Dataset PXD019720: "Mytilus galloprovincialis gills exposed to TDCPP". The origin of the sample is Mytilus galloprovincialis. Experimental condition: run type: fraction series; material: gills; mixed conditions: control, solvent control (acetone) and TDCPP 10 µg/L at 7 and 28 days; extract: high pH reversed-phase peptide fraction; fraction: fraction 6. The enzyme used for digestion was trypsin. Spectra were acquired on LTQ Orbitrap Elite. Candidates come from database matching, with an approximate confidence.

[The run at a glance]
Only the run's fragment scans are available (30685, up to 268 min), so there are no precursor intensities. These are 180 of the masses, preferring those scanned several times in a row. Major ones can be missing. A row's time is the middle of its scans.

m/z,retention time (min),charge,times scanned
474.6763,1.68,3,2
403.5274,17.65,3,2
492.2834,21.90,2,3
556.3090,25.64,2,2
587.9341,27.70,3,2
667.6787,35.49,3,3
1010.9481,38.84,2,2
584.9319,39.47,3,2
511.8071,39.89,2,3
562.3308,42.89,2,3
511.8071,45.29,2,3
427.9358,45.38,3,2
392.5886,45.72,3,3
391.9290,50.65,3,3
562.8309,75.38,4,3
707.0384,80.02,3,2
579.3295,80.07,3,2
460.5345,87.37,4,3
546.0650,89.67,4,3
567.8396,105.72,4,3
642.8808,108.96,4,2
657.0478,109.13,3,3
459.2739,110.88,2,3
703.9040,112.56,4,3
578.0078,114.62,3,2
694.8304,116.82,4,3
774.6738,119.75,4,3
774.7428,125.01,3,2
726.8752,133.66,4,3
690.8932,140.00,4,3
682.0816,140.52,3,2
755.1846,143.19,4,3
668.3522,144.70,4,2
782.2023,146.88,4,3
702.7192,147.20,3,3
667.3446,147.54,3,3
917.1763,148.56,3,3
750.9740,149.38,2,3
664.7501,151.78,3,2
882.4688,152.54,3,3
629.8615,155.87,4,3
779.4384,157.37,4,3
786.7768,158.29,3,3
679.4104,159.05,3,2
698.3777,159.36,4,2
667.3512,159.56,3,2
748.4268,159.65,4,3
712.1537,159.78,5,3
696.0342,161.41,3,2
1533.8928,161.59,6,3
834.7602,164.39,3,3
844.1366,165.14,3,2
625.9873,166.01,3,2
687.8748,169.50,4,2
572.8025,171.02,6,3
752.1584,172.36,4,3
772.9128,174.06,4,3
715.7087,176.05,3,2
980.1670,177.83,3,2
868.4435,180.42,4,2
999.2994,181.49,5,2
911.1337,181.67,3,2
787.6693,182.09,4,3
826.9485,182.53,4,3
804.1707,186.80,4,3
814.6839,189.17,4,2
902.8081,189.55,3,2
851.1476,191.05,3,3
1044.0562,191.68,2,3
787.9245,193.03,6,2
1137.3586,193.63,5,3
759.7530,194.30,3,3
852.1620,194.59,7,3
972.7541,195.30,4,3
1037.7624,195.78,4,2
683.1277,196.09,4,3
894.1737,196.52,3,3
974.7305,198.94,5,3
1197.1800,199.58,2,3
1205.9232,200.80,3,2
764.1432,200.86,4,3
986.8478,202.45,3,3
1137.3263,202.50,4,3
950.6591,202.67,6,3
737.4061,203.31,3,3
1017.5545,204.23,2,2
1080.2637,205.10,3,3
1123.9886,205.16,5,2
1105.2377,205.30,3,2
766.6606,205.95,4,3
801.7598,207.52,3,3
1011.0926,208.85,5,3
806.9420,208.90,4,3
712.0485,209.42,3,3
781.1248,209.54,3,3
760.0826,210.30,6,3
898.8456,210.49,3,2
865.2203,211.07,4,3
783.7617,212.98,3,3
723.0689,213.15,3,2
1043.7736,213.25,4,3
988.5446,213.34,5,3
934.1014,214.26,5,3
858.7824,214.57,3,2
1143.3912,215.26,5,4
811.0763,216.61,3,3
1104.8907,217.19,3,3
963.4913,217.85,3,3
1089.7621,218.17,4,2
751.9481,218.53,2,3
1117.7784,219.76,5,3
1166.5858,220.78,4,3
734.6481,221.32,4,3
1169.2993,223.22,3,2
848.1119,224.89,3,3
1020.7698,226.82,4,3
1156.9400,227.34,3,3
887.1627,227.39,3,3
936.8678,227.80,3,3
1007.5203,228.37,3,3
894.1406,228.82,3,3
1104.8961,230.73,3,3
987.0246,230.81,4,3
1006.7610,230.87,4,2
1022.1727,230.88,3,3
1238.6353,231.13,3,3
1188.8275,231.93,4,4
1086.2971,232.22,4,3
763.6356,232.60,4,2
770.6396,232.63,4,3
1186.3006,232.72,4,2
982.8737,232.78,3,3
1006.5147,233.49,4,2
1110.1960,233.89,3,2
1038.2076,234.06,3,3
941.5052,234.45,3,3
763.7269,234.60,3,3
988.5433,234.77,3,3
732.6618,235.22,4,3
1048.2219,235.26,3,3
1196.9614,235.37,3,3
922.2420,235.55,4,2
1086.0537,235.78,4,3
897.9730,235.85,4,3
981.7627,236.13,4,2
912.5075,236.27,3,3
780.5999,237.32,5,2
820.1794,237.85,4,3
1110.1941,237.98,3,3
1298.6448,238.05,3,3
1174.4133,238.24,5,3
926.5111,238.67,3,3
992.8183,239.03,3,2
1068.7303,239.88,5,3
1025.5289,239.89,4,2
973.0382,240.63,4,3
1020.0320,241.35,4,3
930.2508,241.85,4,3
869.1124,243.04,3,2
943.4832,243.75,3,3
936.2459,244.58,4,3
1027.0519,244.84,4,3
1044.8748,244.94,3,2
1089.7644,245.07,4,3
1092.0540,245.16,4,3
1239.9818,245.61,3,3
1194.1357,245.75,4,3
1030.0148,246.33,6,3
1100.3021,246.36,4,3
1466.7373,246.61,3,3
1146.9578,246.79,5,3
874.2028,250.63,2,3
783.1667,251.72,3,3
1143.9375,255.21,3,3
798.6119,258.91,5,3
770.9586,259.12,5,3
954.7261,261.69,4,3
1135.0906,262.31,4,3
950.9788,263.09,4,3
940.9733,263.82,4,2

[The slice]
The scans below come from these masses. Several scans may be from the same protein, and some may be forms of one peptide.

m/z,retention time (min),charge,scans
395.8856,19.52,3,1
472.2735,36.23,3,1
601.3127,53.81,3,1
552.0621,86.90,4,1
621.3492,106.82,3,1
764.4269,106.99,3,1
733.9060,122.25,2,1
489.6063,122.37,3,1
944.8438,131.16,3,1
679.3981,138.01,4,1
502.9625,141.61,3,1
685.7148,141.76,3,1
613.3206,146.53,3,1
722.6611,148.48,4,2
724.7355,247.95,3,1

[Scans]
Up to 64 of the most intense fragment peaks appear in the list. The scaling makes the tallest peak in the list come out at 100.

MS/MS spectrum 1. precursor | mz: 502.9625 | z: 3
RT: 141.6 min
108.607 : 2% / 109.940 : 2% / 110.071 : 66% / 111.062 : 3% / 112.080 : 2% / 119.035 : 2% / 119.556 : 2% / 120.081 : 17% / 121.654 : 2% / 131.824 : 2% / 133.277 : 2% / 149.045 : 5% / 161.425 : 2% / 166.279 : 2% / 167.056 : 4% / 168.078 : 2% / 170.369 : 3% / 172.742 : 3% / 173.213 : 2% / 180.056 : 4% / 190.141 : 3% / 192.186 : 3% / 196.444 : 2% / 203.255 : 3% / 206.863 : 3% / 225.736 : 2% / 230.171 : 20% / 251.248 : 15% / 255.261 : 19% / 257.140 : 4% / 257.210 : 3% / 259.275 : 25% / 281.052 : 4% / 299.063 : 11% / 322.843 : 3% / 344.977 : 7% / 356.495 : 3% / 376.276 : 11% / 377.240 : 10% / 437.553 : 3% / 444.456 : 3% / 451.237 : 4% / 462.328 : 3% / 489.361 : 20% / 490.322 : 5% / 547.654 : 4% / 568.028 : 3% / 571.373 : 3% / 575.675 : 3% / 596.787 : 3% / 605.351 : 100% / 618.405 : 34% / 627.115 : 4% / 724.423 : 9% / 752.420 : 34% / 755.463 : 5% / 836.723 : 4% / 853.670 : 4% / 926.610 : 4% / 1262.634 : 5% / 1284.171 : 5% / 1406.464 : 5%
Explained peaks:
376.276 y1+ +K[TMT6plex]
489.361 y2+ +L
618.405 y3+ +E
755.463 y4+ +H
377.240 b1+ +[TMT6plex]-F
490.322 b2+ +I
605.351 b3+ +D
752.420 b4+ +F
462.328 a2+
724.423 a4+
110.071 Imm-H
120.081 Imm-F
230.171 cleaved tag
Possible identities:
1) [TMT6plex]-FIDFHELK[TMT6plex]: almost certain, 99%
Protein: EF-hand domain-containing protein (MGAL_10B077329, A0A8B6CPK8)

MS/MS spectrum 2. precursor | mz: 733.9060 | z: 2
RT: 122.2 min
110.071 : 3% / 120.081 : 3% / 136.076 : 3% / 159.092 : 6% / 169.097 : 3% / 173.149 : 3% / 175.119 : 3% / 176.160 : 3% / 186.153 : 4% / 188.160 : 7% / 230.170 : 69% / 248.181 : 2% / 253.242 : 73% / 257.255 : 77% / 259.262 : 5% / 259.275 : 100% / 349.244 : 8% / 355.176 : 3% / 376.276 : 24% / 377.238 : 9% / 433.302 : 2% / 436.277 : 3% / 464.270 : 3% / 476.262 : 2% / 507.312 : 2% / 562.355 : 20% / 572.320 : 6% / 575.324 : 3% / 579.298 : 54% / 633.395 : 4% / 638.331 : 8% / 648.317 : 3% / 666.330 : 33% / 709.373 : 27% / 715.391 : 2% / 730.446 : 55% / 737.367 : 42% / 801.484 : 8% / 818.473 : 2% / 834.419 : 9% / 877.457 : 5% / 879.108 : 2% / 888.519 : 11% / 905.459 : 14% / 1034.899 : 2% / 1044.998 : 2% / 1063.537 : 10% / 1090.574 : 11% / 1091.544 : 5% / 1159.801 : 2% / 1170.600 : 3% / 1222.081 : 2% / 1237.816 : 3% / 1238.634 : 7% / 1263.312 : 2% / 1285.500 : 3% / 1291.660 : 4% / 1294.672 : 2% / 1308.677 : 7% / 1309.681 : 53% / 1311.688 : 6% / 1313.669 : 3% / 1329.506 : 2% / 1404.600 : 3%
Explained peaks:
376.276 y1+ +K[TMT6plex]
562.355 y2+ +W
633.395 y3+ +A
730.446 y4+ +P
801.484 y5+ +A
888.519 y6+ +S
1090.574 y8+ +SD
377.238 b1+ +[TMT6plex]-F
464.270 b2+ +S
579.298 b3+ +D
666.330 b4+ +S
737.367 b5+ +A
834.419 b6+ +P
905.459 b7+ +A
1091.544 b8+ +W
648.317 b4-H2O+
349.244 a1+
436.277 a2+
638.331 a4+
709.373 a5+
877.457 a7+
1063.537 a8+
355.176 internal PAW
120.081 Imm-F
159.092 Imm-W
230.170 cleaved tag
Possible identities:
1) [TMT6plex]-FSDSAPAWK[TMT6plex]: almost certain, 99%
Protein: Chromo domain-containing protein (MGAL_10B082718, A0A8B6CJE0)

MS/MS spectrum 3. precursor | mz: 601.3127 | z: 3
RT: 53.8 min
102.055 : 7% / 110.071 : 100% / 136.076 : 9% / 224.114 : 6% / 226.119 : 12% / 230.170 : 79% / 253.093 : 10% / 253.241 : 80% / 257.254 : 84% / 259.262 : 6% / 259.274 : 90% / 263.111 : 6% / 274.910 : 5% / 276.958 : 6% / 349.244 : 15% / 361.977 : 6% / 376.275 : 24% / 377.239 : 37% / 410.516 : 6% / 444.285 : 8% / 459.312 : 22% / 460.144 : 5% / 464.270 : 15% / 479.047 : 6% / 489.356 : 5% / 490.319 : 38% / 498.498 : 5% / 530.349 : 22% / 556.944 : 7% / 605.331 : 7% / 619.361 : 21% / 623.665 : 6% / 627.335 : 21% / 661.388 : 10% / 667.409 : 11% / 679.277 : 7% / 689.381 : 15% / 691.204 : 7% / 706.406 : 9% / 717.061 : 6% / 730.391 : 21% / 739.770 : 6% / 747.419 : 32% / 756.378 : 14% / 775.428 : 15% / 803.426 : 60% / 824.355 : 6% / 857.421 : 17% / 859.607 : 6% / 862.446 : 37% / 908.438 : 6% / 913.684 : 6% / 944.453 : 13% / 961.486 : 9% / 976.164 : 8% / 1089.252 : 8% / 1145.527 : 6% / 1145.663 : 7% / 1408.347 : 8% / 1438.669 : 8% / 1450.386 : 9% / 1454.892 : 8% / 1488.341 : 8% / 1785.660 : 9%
Explained peaks:
376.275 y1+ +K[TMT6plex]
490.319 y2+ +N
619.361 y3+ +E
747.419 y4+ +Q
862.446 y5+ +D
377.239 b1+ +[TMT6plex]-F
689.381 b4+ +PQS
803.426 b5+ +N
730.391 y4-NH3+
349.244 a1+
661.388 a4+
775.428 a5+
679.277 internal PQSNHD
102.055 Imm-E
110.071 Imm-H
230.170 cleaved tag
Possible identities:
1) [TMT6plex]-FPQSNHDQENK[TMT6plex]: almost certain, 99%
Protein: PRKC apoptosis WT1 regulator protein (MGAL_10B007873, A0A8B6CFW0)

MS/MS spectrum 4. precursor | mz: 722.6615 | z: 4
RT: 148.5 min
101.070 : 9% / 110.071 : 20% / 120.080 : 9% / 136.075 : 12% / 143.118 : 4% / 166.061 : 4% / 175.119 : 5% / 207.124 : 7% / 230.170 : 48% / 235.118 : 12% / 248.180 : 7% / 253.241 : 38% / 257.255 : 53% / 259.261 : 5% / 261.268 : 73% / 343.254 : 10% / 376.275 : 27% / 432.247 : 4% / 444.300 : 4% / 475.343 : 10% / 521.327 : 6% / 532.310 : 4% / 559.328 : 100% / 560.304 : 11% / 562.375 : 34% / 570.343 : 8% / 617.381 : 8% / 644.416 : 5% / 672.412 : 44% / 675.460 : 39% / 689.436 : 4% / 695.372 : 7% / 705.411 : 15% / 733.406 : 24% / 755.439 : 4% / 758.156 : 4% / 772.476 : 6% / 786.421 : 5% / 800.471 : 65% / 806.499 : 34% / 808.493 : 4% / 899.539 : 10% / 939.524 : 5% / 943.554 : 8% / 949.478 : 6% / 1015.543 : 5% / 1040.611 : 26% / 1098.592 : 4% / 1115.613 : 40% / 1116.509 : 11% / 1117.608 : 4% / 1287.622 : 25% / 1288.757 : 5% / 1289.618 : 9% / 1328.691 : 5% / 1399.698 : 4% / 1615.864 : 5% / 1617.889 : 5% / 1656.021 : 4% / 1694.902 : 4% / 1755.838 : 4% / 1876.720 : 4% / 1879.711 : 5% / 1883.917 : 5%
Explained peaks:
376.275 y1+ +K[TMT6plex]
475.343 y2+ +V
562.375 y3+ +S
675.460 y4+ +L
806.499 y5+ +M
943.554 y6+ +H
1040.611 y7+ +P
343.254 b1+ +[TMT6plex]-L
444.300 b2+ +T
559.328 b3+ +D
672.412 b4+ +I
800.471 b5+ +Q
899.539 b6+ +V
1115.613 b8+ +TD
1098.592 b8-NH3+
644.416 a4+
772.476 a5+
207.124 internal PH-CO
235.118 internal PH
521.327 internal K[TMT6plex]Y
570.343 internal PDK[TMT6plex]
733.406 internal PDK[TMT6plex]Y
755.439 internal K[TMT6plex]YPH
101.070 Imm-Q
110.071 Imm-H
136.075 Imm-Y
230.170 cleaved tag
Possible identities:
1) [TMT6plex]-LTDIQVTDPDK[TMT6plex]YPHMLSVK[TMT6plex]: almost certain, 99%
Protein: U6 snRNA-associated Sm-like protein LSm2 (MGAL_10B001375, A0A8B6G5B6)

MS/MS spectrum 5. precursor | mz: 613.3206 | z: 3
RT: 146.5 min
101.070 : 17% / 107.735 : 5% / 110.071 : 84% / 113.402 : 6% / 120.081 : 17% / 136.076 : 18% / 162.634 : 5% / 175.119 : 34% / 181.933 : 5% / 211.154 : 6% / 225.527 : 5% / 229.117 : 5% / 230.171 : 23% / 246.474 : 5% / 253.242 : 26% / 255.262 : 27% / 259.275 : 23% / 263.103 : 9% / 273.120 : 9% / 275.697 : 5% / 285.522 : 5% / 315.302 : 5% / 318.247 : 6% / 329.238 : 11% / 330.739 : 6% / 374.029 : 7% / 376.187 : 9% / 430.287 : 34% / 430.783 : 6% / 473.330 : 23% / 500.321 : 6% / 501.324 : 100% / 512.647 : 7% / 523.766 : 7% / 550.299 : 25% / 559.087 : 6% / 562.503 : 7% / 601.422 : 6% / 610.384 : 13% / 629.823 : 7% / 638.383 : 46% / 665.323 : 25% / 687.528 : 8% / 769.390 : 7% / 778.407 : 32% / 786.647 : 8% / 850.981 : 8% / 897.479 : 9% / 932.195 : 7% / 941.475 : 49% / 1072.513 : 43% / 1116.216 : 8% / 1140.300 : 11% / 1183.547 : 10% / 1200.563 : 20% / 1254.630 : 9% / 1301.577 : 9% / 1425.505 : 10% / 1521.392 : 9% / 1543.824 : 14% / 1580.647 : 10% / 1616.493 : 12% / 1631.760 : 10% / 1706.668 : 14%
Explained peaks:
175.119 y1+ +R
550.299 y4+ +FLD
665.323 y5+ +D
778.407 y6+ +L
941.475 y7+ +Y
1072.513 y8+ +M
1200.563 y9+ +Q
329.238 b1+ +[TMT6plex]-V
430.287 b2+ +T
501.324 b3+ +A
638.383 b4+ +H
897.479 b6+ +QM
273.120 y2-NH3+
1183.547 y9-NH3+
473.330 a3+
610.384 a4+
229.117 internal LD
263.103 internal DF
376.187 internal LDF
101.070 Imm-Q
110.071 Imm-H
120.081 Imm-F
136.076 Imm-Y
230.171 cleaved tag
Possible identities:
1) [TMT6plex]-VTAHQMYLDFLDR: almost certain, 99%
Protein: Uncharacterized protein (MGAL_10B036739, A0A8B6FFF1)

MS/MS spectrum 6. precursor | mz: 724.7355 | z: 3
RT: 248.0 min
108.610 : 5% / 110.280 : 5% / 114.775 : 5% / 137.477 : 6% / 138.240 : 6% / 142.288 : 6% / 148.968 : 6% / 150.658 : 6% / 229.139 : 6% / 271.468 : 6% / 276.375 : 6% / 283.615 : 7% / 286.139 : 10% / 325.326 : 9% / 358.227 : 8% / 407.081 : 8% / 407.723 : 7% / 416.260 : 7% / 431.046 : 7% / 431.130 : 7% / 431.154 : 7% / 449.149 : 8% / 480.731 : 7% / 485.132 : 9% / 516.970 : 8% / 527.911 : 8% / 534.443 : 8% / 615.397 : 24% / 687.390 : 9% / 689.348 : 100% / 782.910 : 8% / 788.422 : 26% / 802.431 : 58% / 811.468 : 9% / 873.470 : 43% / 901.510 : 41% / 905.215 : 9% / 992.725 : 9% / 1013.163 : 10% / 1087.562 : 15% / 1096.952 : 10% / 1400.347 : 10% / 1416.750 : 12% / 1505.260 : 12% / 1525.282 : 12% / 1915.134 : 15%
Explained peaks:
416.260 y3+ +LQR
788.422 y7+
901.510 y8+ +L
358.227 b1+ +[TMT6plex]-Q
689.348 b4+ +MAE
802.431 b5+ +I
873.470 b6+ +A
1087.562 b8+ +VD
286.139 internal AVD
Possible identities:
1) [TMT6plex]-QMAEIAVDAILSVADLQR: highly likely, 90%
Protein: T-complex protein 1 subunit epsilon (MGAL_10B076912, A0A8B6BGH3)

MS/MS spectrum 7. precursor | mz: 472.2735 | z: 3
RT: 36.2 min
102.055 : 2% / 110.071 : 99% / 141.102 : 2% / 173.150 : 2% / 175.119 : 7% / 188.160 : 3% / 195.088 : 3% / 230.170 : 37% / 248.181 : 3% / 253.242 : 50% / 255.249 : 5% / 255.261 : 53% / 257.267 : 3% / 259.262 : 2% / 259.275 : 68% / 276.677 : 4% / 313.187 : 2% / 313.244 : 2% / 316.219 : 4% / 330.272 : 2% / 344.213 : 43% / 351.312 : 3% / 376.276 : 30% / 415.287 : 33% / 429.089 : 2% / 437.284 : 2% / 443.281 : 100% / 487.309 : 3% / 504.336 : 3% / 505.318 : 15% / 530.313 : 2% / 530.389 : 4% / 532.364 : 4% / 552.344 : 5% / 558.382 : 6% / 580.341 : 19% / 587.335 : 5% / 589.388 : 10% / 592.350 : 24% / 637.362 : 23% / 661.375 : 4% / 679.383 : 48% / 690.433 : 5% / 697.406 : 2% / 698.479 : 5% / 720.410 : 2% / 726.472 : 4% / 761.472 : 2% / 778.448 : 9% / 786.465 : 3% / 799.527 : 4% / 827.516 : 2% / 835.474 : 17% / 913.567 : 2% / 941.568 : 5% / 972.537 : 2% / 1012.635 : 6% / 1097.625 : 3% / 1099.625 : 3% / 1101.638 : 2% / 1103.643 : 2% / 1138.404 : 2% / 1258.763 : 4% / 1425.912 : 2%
Explained peaks:
376.276 y1+ +K[TMT6plex]
505.318 y2+ +E
592.350 y3+ +S
679.383 y4+ +S
778.448 y5+ +V
835.474 y6+ +G
972.537 y7+ +H
344.213 b1+ +[TMT6plex]-N
443.281 b2+ +V
580.341 b3+ +H
637.362 b4+ +G
487.309 y2-H2O+
661.375 y4-H2O+
316.219 a1+
415.287 a2+
552.344 a3+
195.088 internal HG
102.055 Imm-E
110.071 Imm-H
230.170 cleaved tag
Possible identities:
1) [TMT6plex]-NVHGVSSEK[TMT6plex]: almost certain, 99%
Protein: Sperm-associated antigen 8 (MGAL_10B089814, A0A8B6HUQ2)

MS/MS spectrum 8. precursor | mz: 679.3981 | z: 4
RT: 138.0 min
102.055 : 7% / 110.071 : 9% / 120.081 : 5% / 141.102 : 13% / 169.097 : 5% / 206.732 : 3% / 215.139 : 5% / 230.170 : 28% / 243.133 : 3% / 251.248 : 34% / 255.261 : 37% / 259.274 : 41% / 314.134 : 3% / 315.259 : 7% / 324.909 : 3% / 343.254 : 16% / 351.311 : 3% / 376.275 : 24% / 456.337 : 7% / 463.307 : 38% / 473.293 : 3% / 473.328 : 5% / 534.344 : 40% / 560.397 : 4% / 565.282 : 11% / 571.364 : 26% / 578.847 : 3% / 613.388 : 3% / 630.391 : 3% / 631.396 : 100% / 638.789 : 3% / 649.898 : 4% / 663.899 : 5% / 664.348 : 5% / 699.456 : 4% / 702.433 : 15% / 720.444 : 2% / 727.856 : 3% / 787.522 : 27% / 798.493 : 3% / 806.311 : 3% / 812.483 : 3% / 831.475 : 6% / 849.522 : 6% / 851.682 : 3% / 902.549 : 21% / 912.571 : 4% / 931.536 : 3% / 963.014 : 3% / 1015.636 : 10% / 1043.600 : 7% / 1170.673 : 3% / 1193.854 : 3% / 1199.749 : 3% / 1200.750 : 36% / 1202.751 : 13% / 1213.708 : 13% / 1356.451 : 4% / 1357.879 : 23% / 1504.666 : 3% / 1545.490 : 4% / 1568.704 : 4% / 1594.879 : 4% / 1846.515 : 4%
Explained peaks:
376.275 y1+ +K[TMT6plex]
463.307 y2+ +S
534.344 y3+ +A
631.396 y4+ +P
702.433 y5+ +A
831.475 y6+ +E
849.522 b3+ +[TMT6plex]-FK[TMT6plex]D
1043.600 b5+ +GH
578.847 b6++ +I
1213.708 b7+ +G
663.899 b8++ +I
720.444 b9++ +L
613.388 y4-H2O+
812.483 b11-H2O++
102.055 Imm-E
110.071 Imm-H
120.081 Imm-F
230.170 cleaved tag
Possible identities:
1) [TMT6plex]-FK[TMT6plex]DGHIGILTTELEAPASK[TMT6plex]: almost certain, 99%
Protein: Sperm-associated antigen 8 (MGAL_10B089814, A0A8B6HUQ2)

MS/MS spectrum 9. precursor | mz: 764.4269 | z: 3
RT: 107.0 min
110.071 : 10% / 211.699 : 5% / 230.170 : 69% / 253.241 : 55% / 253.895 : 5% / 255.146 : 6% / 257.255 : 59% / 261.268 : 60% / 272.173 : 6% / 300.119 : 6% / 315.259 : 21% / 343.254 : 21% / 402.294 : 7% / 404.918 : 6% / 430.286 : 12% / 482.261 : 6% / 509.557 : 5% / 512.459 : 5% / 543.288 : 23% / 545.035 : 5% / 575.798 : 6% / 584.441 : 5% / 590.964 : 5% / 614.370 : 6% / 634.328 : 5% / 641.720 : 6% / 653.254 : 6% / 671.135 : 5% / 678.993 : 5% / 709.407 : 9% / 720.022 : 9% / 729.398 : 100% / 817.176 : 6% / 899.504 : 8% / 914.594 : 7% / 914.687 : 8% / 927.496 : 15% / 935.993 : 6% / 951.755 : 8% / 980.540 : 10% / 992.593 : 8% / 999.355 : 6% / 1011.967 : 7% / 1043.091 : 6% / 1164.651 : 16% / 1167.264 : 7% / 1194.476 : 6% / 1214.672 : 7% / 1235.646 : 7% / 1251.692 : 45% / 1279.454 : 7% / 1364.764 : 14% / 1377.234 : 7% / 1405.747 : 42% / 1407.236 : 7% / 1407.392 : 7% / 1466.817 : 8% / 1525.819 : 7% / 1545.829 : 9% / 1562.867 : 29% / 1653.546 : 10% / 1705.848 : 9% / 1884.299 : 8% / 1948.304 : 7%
Explained peaks:
272.173 y2+ +PR
543.288 y5+ +PSS
1164.651 y8+ +TYK[TMT6plex]
1251.692 y9+ +S
1364.764 y10+ +L
1562.867 y12+ +PT
343.254 b1+ +[TMT6plex]-I
430.286 b2+ +S
614.370 b4+ +PS
729.398 b5+ +D
927.496 b7+ +PT
255.146 y2-NH3+
1545.829 y12-NH3+
315.259 a1+
402.294 a2+
899.504 a7+
300.119 internal PSD
709.407 internal STYK[TMT6plex]
230.170 cleaved tag
Possible identities:
1) [TMT6plex]-ISPSDPTLSTYK[TMT6plex]PSSPR: almost certain, 99%
Protein: PRKC apoptosis WT1 regulator protein (MGAL_10B007873, A0A8B6CFW0)

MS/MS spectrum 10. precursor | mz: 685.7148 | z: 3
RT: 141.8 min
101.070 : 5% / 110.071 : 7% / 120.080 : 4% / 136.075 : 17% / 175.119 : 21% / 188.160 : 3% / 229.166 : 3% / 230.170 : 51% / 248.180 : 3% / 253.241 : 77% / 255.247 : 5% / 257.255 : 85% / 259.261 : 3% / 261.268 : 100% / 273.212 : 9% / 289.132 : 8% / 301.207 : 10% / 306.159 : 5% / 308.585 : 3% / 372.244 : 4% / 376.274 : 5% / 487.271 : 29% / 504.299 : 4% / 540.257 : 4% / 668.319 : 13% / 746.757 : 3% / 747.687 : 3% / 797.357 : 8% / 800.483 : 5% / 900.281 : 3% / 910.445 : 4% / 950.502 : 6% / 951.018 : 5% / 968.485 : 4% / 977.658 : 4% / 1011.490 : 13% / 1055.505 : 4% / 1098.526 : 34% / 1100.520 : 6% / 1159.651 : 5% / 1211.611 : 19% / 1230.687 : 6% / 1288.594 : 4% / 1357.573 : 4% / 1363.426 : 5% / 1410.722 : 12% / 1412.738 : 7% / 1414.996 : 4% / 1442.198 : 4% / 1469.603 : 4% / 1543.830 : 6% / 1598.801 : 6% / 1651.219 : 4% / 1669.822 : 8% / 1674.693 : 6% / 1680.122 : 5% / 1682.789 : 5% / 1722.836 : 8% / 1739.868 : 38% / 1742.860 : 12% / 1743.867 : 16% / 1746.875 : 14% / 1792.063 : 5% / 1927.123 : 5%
Explained peaks:
175.119 y1+ +R
306.159 y2+ +M
540.257 y4+ +YA
668.319 y5+ +Q
797.357 y6+ +E
910.445 y7+ +L
1011.490 y8+ +T
1098.526 y9+ +S
1211.611 y10+ +I
301.207 b1+ +[TMT6plex]-A
372.244 b2+ +A
487.271 b3+ +D
289.132 y2-NH3+
273.212 a1+
101.070 Imm-Q
136.075 Imm-Y
230.170 cleaved tag
Possible identities:
1) [TMT6plex]-AADK[TMT6plex]ISTLEQYAMR: almost certain, 99%
Protein: T-complex protein 1 subunit epsilon (MGAL_10B076912, A0A8B6BGH3)

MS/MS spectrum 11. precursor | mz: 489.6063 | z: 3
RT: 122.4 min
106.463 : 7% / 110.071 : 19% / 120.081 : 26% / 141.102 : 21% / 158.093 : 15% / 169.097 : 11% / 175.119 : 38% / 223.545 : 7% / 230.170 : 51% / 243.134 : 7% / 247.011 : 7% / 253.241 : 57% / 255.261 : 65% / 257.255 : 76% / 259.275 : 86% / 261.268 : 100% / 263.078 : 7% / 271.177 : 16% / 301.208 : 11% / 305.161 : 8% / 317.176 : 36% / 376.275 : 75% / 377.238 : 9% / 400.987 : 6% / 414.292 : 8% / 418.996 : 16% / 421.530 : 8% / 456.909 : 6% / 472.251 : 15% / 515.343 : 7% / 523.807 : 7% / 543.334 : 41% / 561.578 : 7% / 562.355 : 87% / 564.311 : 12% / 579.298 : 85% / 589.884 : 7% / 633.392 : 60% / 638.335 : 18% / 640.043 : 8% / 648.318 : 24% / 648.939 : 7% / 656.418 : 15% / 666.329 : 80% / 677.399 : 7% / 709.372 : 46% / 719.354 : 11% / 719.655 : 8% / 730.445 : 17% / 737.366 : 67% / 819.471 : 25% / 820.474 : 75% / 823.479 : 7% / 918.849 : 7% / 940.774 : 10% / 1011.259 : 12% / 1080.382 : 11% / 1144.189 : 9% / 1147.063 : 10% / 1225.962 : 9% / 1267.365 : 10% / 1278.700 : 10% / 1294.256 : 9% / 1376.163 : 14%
The same neutral mass as scan 2, in a different charge state and at about the same time. The peaks in common include that scan's b1+, b3+, b4+, b5+, y1+, y2+, y3+ and y4+.
Explained peaks:
376.275 y1+ +K[TMT6plex]
562.355 y2+ +W
633.392 y3+ +A
730.445 y4+ +P
377.238 b1+ +[TMT6plex]-F
579.298 b3+ +SD
666.329 b4+ +S
737.366 b5+ +A
648.318 b4-H2O+
719.354 b5-H2O+
638.335 a4+
709.372 a5+
120.081 Imm-F
230.170 cleaved tag
Possible identities:
1) [TMT6plex]-FSDSAPAWK[TMT6plex]: almost certain, 99%
Protein: Chromo domain-containing protein (MGAL_10B082718, A0A8B6CJE0)

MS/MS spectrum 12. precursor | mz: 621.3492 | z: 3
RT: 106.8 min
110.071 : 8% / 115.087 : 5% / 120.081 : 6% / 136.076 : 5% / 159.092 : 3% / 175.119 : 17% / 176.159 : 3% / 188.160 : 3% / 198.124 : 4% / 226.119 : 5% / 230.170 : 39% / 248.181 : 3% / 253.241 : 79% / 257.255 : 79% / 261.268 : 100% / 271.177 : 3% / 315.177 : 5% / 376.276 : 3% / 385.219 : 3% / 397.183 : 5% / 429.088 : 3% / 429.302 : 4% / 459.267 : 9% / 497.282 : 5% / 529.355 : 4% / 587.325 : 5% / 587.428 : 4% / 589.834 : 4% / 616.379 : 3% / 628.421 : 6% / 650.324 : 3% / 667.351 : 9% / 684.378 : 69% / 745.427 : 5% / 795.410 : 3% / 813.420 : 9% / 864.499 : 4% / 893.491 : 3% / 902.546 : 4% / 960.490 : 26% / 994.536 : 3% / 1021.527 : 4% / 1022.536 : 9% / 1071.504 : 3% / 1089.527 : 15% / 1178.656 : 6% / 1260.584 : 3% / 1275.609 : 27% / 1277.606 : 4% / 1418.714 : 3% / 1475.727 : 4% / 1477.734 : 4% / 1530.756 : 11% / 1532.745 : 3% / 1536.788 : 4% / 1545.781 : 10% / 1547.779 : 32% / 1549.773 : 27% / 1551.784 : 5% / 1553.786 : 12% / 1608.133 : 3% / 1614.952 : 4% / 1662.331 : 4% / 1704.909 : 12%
Explained peaks:
175.119 y1+ +R
459.267 y4+ +GNI
587.325 y5+ +Q
684.378 y6+ +P
813.420 y7+ +E
960.490 y8+ +F
1089.527 y9+ +E
1275.609 y10+ +W
587.428 b1+ +[TMT6plex]-K[TMT6plex]
902.546 b3+ +WE
1178.656 b5+ +FE
589.834 b5++
271.177 y2-NH3+
385.219 y3-NH3+
667.351 y6-NH3+
795.410 y7-H2O+
397.183 internal PQGN
120.081 Imm-F
159.092 Imm-W
230.170 cleaved tag
Possible identities:
1) [TMT6plex]-K[TMT6plex]WEFEPQGNIR: almost certain, 99%
Protein: H(+)-transporting two-sector ATPase (MGAL_10B024598, A0A8B6EUI4)

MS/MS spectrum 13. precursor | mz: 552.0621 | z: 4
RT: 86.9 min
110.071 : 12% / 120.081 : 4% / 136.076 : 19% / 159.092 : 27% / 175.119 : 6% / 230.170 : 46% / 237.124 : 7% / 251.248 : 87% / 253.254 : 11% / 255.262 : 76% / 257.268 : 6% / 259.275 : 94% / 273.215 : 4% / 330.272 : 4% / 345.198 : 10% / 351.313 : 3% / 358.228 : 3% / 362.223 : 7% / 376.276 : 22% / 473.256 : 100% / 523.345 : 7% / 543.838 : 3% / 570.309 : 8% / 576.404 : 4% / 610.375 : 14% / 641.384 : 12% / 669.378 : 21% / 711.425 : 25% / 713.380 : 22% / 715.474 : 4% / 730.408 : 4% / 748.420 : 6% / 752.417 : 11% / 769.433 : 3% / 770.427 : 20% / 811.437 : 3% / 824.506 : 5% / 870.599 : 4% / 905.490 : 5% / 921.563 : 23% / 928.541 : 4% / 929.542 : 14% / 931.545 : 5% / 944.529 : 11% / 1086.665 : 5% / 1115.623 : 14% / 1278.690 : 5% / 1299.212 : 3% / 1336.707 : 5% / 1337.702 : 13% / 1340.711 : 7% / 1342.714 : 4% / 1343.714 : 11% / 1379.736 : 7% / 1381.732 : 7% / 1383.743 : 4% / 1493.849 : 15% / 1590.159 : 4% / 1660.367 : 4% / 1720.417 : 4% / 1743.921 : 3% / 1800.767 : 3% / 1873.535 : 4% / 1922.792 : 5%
Explained peaks:
376.276 y1+ +K[TMT6plex]
870.599 y3+ +HK[TMT6plex]
1086.665 y5+ +SE
543.838 y5++
345.198 b1+ +[TMT6plex]-D
473.256 b2+ +Q
570.309 b3+ +P
669.378 b4+ +V
770.427 b5+ +T
752.417 b5-H2O+
641.384 a4+
110.071 Imm-H
136.076 Imm-Y
159.092 Imm-W
230.170 cleaved tag
Possible identities:
1) [TMT6plex]-DQPVTYWSEHK[TMT6plex]K[TMT6plex]: almost certain, 99%
Protein: Sperm-associated antigen 8 (MGAL_10B089814, A0A8B6HUQ2)
Likely co-fragmented peptide: [TMT6plex]-QTRDPITSFK[TMT6plex] (3+, m/z 550.99): y2+ 523.345, y3+ 610.375, y4+ 711.425, b4+ 730.408, y5+ 824.506, y6+ 921.563

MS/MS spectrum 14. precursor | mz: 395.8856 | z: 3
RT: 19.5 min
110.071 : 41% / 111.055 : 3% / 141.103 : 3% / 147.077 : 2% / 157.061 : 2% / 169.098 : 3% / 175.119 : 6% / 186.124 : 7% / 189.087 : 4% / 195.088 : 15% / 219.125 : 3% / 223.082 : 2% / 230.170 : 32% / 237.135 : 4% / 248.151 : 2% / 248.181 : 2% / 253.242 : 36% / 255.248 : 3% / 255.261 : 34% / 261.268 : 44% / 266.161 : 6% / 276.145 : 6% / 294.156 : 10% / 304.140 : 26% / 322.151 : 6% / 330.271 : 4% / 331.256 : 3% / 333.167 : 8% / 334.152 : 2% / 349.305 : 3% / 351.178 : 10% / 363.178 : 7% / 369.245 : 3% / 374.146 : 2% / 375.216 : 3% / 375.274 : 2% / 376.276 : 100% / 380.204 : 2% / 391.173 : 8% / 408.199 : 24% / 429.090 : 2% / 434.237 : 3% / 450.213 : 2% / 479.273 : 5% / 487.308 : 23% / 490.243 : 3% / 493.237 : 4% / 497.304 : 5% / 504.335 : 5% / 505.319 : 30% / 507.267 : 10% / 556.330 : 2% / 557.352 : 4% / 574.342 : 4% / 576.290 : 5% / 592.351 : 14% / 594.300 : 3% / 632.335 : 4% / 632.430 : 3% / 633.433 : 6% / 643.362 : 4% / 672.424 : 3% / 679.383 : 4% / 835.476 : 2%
Against scan 7, the neutral mass is about 229.16 Da lighter. The peaks in common include that scan's y1+, y2+, y3+, y4+ and y6+. Moved by the same mass: that scan's b3+ to 351.178, b4+ to 408.199.
Explained peaks:
376.276 y1+ +K[TMT6plex]
505.319 y2+ +E
592.351 y3+ +S
679.383 y4+ +S
835.476 y6+ +GV
351.178 b3+ +NVH
408.199 b4+ +G
507.267 b5+ +V
594.300 b6+ +S
487.308 y2-H2O+
574.342 y3-H2O+
333.167 b3-H2O+
334.152 b3-NH3+
391.173 b4-NH3+
490.243 b5-NH3+
576.290 b6-H2O+
186.124 a2+
380.204 a4+
479.273 a5+
195.088 internal HG
237.135 internal VH
294.156 internal VHG
110.071 Imm-H
230.170 cleaved tag
Possible identities:
1) NVHGVSSEK[TMT6plex]: almost certain, 99%
Protein: Sperm-associated antigen 8 (MGAL_10B089814, A0A8B6HUQ2)

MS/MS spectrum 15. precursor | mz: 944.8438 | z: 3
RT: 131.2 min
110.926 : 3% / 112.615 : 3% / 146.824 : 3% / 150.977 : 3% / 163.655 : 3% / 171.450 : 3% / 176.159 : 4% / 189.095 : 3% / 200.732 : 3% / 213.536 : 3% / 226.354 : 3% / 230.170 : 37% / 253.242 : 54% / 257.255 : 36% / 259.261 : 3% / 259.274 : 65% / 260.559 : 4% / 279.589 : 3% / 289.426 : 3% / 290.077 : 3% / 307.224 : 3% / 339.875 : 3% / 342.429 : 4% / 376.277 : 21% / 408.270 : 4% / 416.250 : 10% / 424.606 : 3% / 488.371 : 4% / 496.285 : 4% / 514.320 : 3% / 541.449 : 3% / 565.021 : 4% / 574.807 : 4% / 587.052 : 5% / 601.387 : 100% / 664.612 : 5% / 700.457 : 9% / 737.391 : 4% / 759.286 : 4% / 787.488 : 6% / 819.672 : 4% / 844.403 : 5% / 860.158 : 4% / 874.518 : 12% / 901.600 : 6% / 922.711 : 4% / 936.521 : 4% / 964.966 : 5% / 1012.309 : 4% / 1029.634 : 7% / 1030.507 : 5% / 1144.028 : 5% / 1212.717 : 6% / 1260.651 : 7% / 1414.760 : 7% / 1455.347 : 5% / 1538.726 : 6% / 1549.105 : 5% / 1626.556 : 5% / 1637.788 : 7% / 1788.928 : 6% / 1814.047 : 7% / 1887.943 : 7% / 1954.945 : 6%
Explained peaks:
376.277 y1+ +K[TMT6plex]
601.387 y3+ +PQ
700.457 y4+ +V
787.488 y5+ +S
874.518 y6+ +S
416.250 b1+ +[TMT6plex]-W
1212.717 b7+
1414.760 b9+ +SD
1887.943 b13+
230.170 cleaved tag
Possible identities:
1) [TMT6plex]-WVGK[TMT6plex]GPESDSWEAASSVPQK[TMT6plex]: highly likely, 90%
Protein: Chromo domain-containing protein (MGAL_10B082718, A0A8B6CJE0)

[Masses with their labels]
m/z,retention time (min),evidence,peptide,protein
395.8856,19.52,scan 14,NVHGVSSEK[TMT6plex],Sperm-associated antigen 8 (A0A8B6HUQ2)
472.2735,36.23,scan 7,[TMT6plex]-NVHGVSSEK[TMT6plex],Sperm-associated antigen 8 (A0A8B6HUQ2)
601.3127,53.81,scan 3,[TMT6plex]-FPQSNHDQENK[TMT6plex],PRKC apoptosis WT1 regulator protein (A0A8B6CFW0)
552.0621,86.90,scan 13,[TMT6plex]-DQPVTYWSEHK[TMT6plex]K[TMT6plex],Sperm-associated antigen 8 (A0A8B6HUQ2)
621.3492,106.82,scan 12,[TMT6plex]-K[TMT6plex]WEFEPQGNIR,H(+)-transporting two-sector ATPase (A0A8B6EUI4)
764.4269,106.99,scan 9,[TMT6plex]-ISPSDPTLSTYK[TMT6plex]PSSPR,PRKC apoptosis WT1 regulator protein (A0A8B6CFW0)
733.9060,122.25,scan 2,[TMT6plex]-FSDSAPAWK[TMT6plex],Chromo domain-containing protein (A0A8B6CJE0)
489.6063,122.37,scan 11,[TMT6plex]-FSDSAPAWK[TMT6plex],Chromo domain-containing protein (A0A8B6CJE0)
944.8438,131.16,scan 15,[TMT6plex]-WVGK[TMT6plex]GPESDSWEAASSVPQK[TMT6plex],Chromo domain-containing protein (A0A8B6CJE0)
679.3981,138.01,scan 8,[TMT6plex]-FK[TMT6plex]DGHIGILTTELEAPASK[TMT6plex],Sperm-associated antigen 8 (A0A8B6HUQ2)
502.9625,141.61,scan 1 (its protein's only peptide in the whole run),[TMT6plex]-FIDFHELK[TMT6plex],EF-hand domain-containing protein (A0A8B6CPK8) (rests on one peptide)
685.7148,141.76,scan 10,[TMT6plex]-AADK[TMT6plex]ISTLEQYAMR,T-complex protein 1 subunit epsilon (A0A8B6BGH3)
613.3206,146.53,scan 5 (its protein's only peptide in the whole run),[TMT6plex]-VTAHQMYLDFLDR,Uncharacterized protein (A0A8B6FFF1) (rests on one peptide)
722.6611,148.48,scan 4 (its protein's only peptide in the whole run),[TMT6plex]-LTDIQVTDPDK[TMT6plex]YPHMLSVK[TMT6plex],U6 snRNA-associated Sm-like protein LSm2 (A0A8B6G5B6) (rests on one peptide)
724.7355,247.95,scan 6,[TMT6plex]-QMAEIAVDAILSVADLQR,T-complex protein 1 subunit epsilon (A0A8B6BGH3)

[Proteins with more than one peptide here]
- Scans 2, 11 and 15: 2 peptides of Chromo domain-containing protein (MGAL_10B082718, A0A8B6CJE0). These scans cover residues 23-42 and 153-161 of its 236 residues.
- Scans 3 and 9: 2 peptides of PRKC apoptosis WT1 regulator protein (MGAL_10B007873, A0A8B6CFW0). These scans cover residues 247-263 and 323-333 of its 503 residues.
- Scans 6 and 10: 2 peptides of T-complex protein 1 subunit epsilon (MGAL_10B076912, A0A8B6BGH3). These scans cover residues 184-201 and 436-449 of its 541 residues.
- Scans 7, 8, 13 and 14: 3 peptides of Sperm-associated antigen 8 (MGAL_10B089814, A0A8B6HUQ2). These scans cover residues 50-68 and 150-170 of its 204 residues.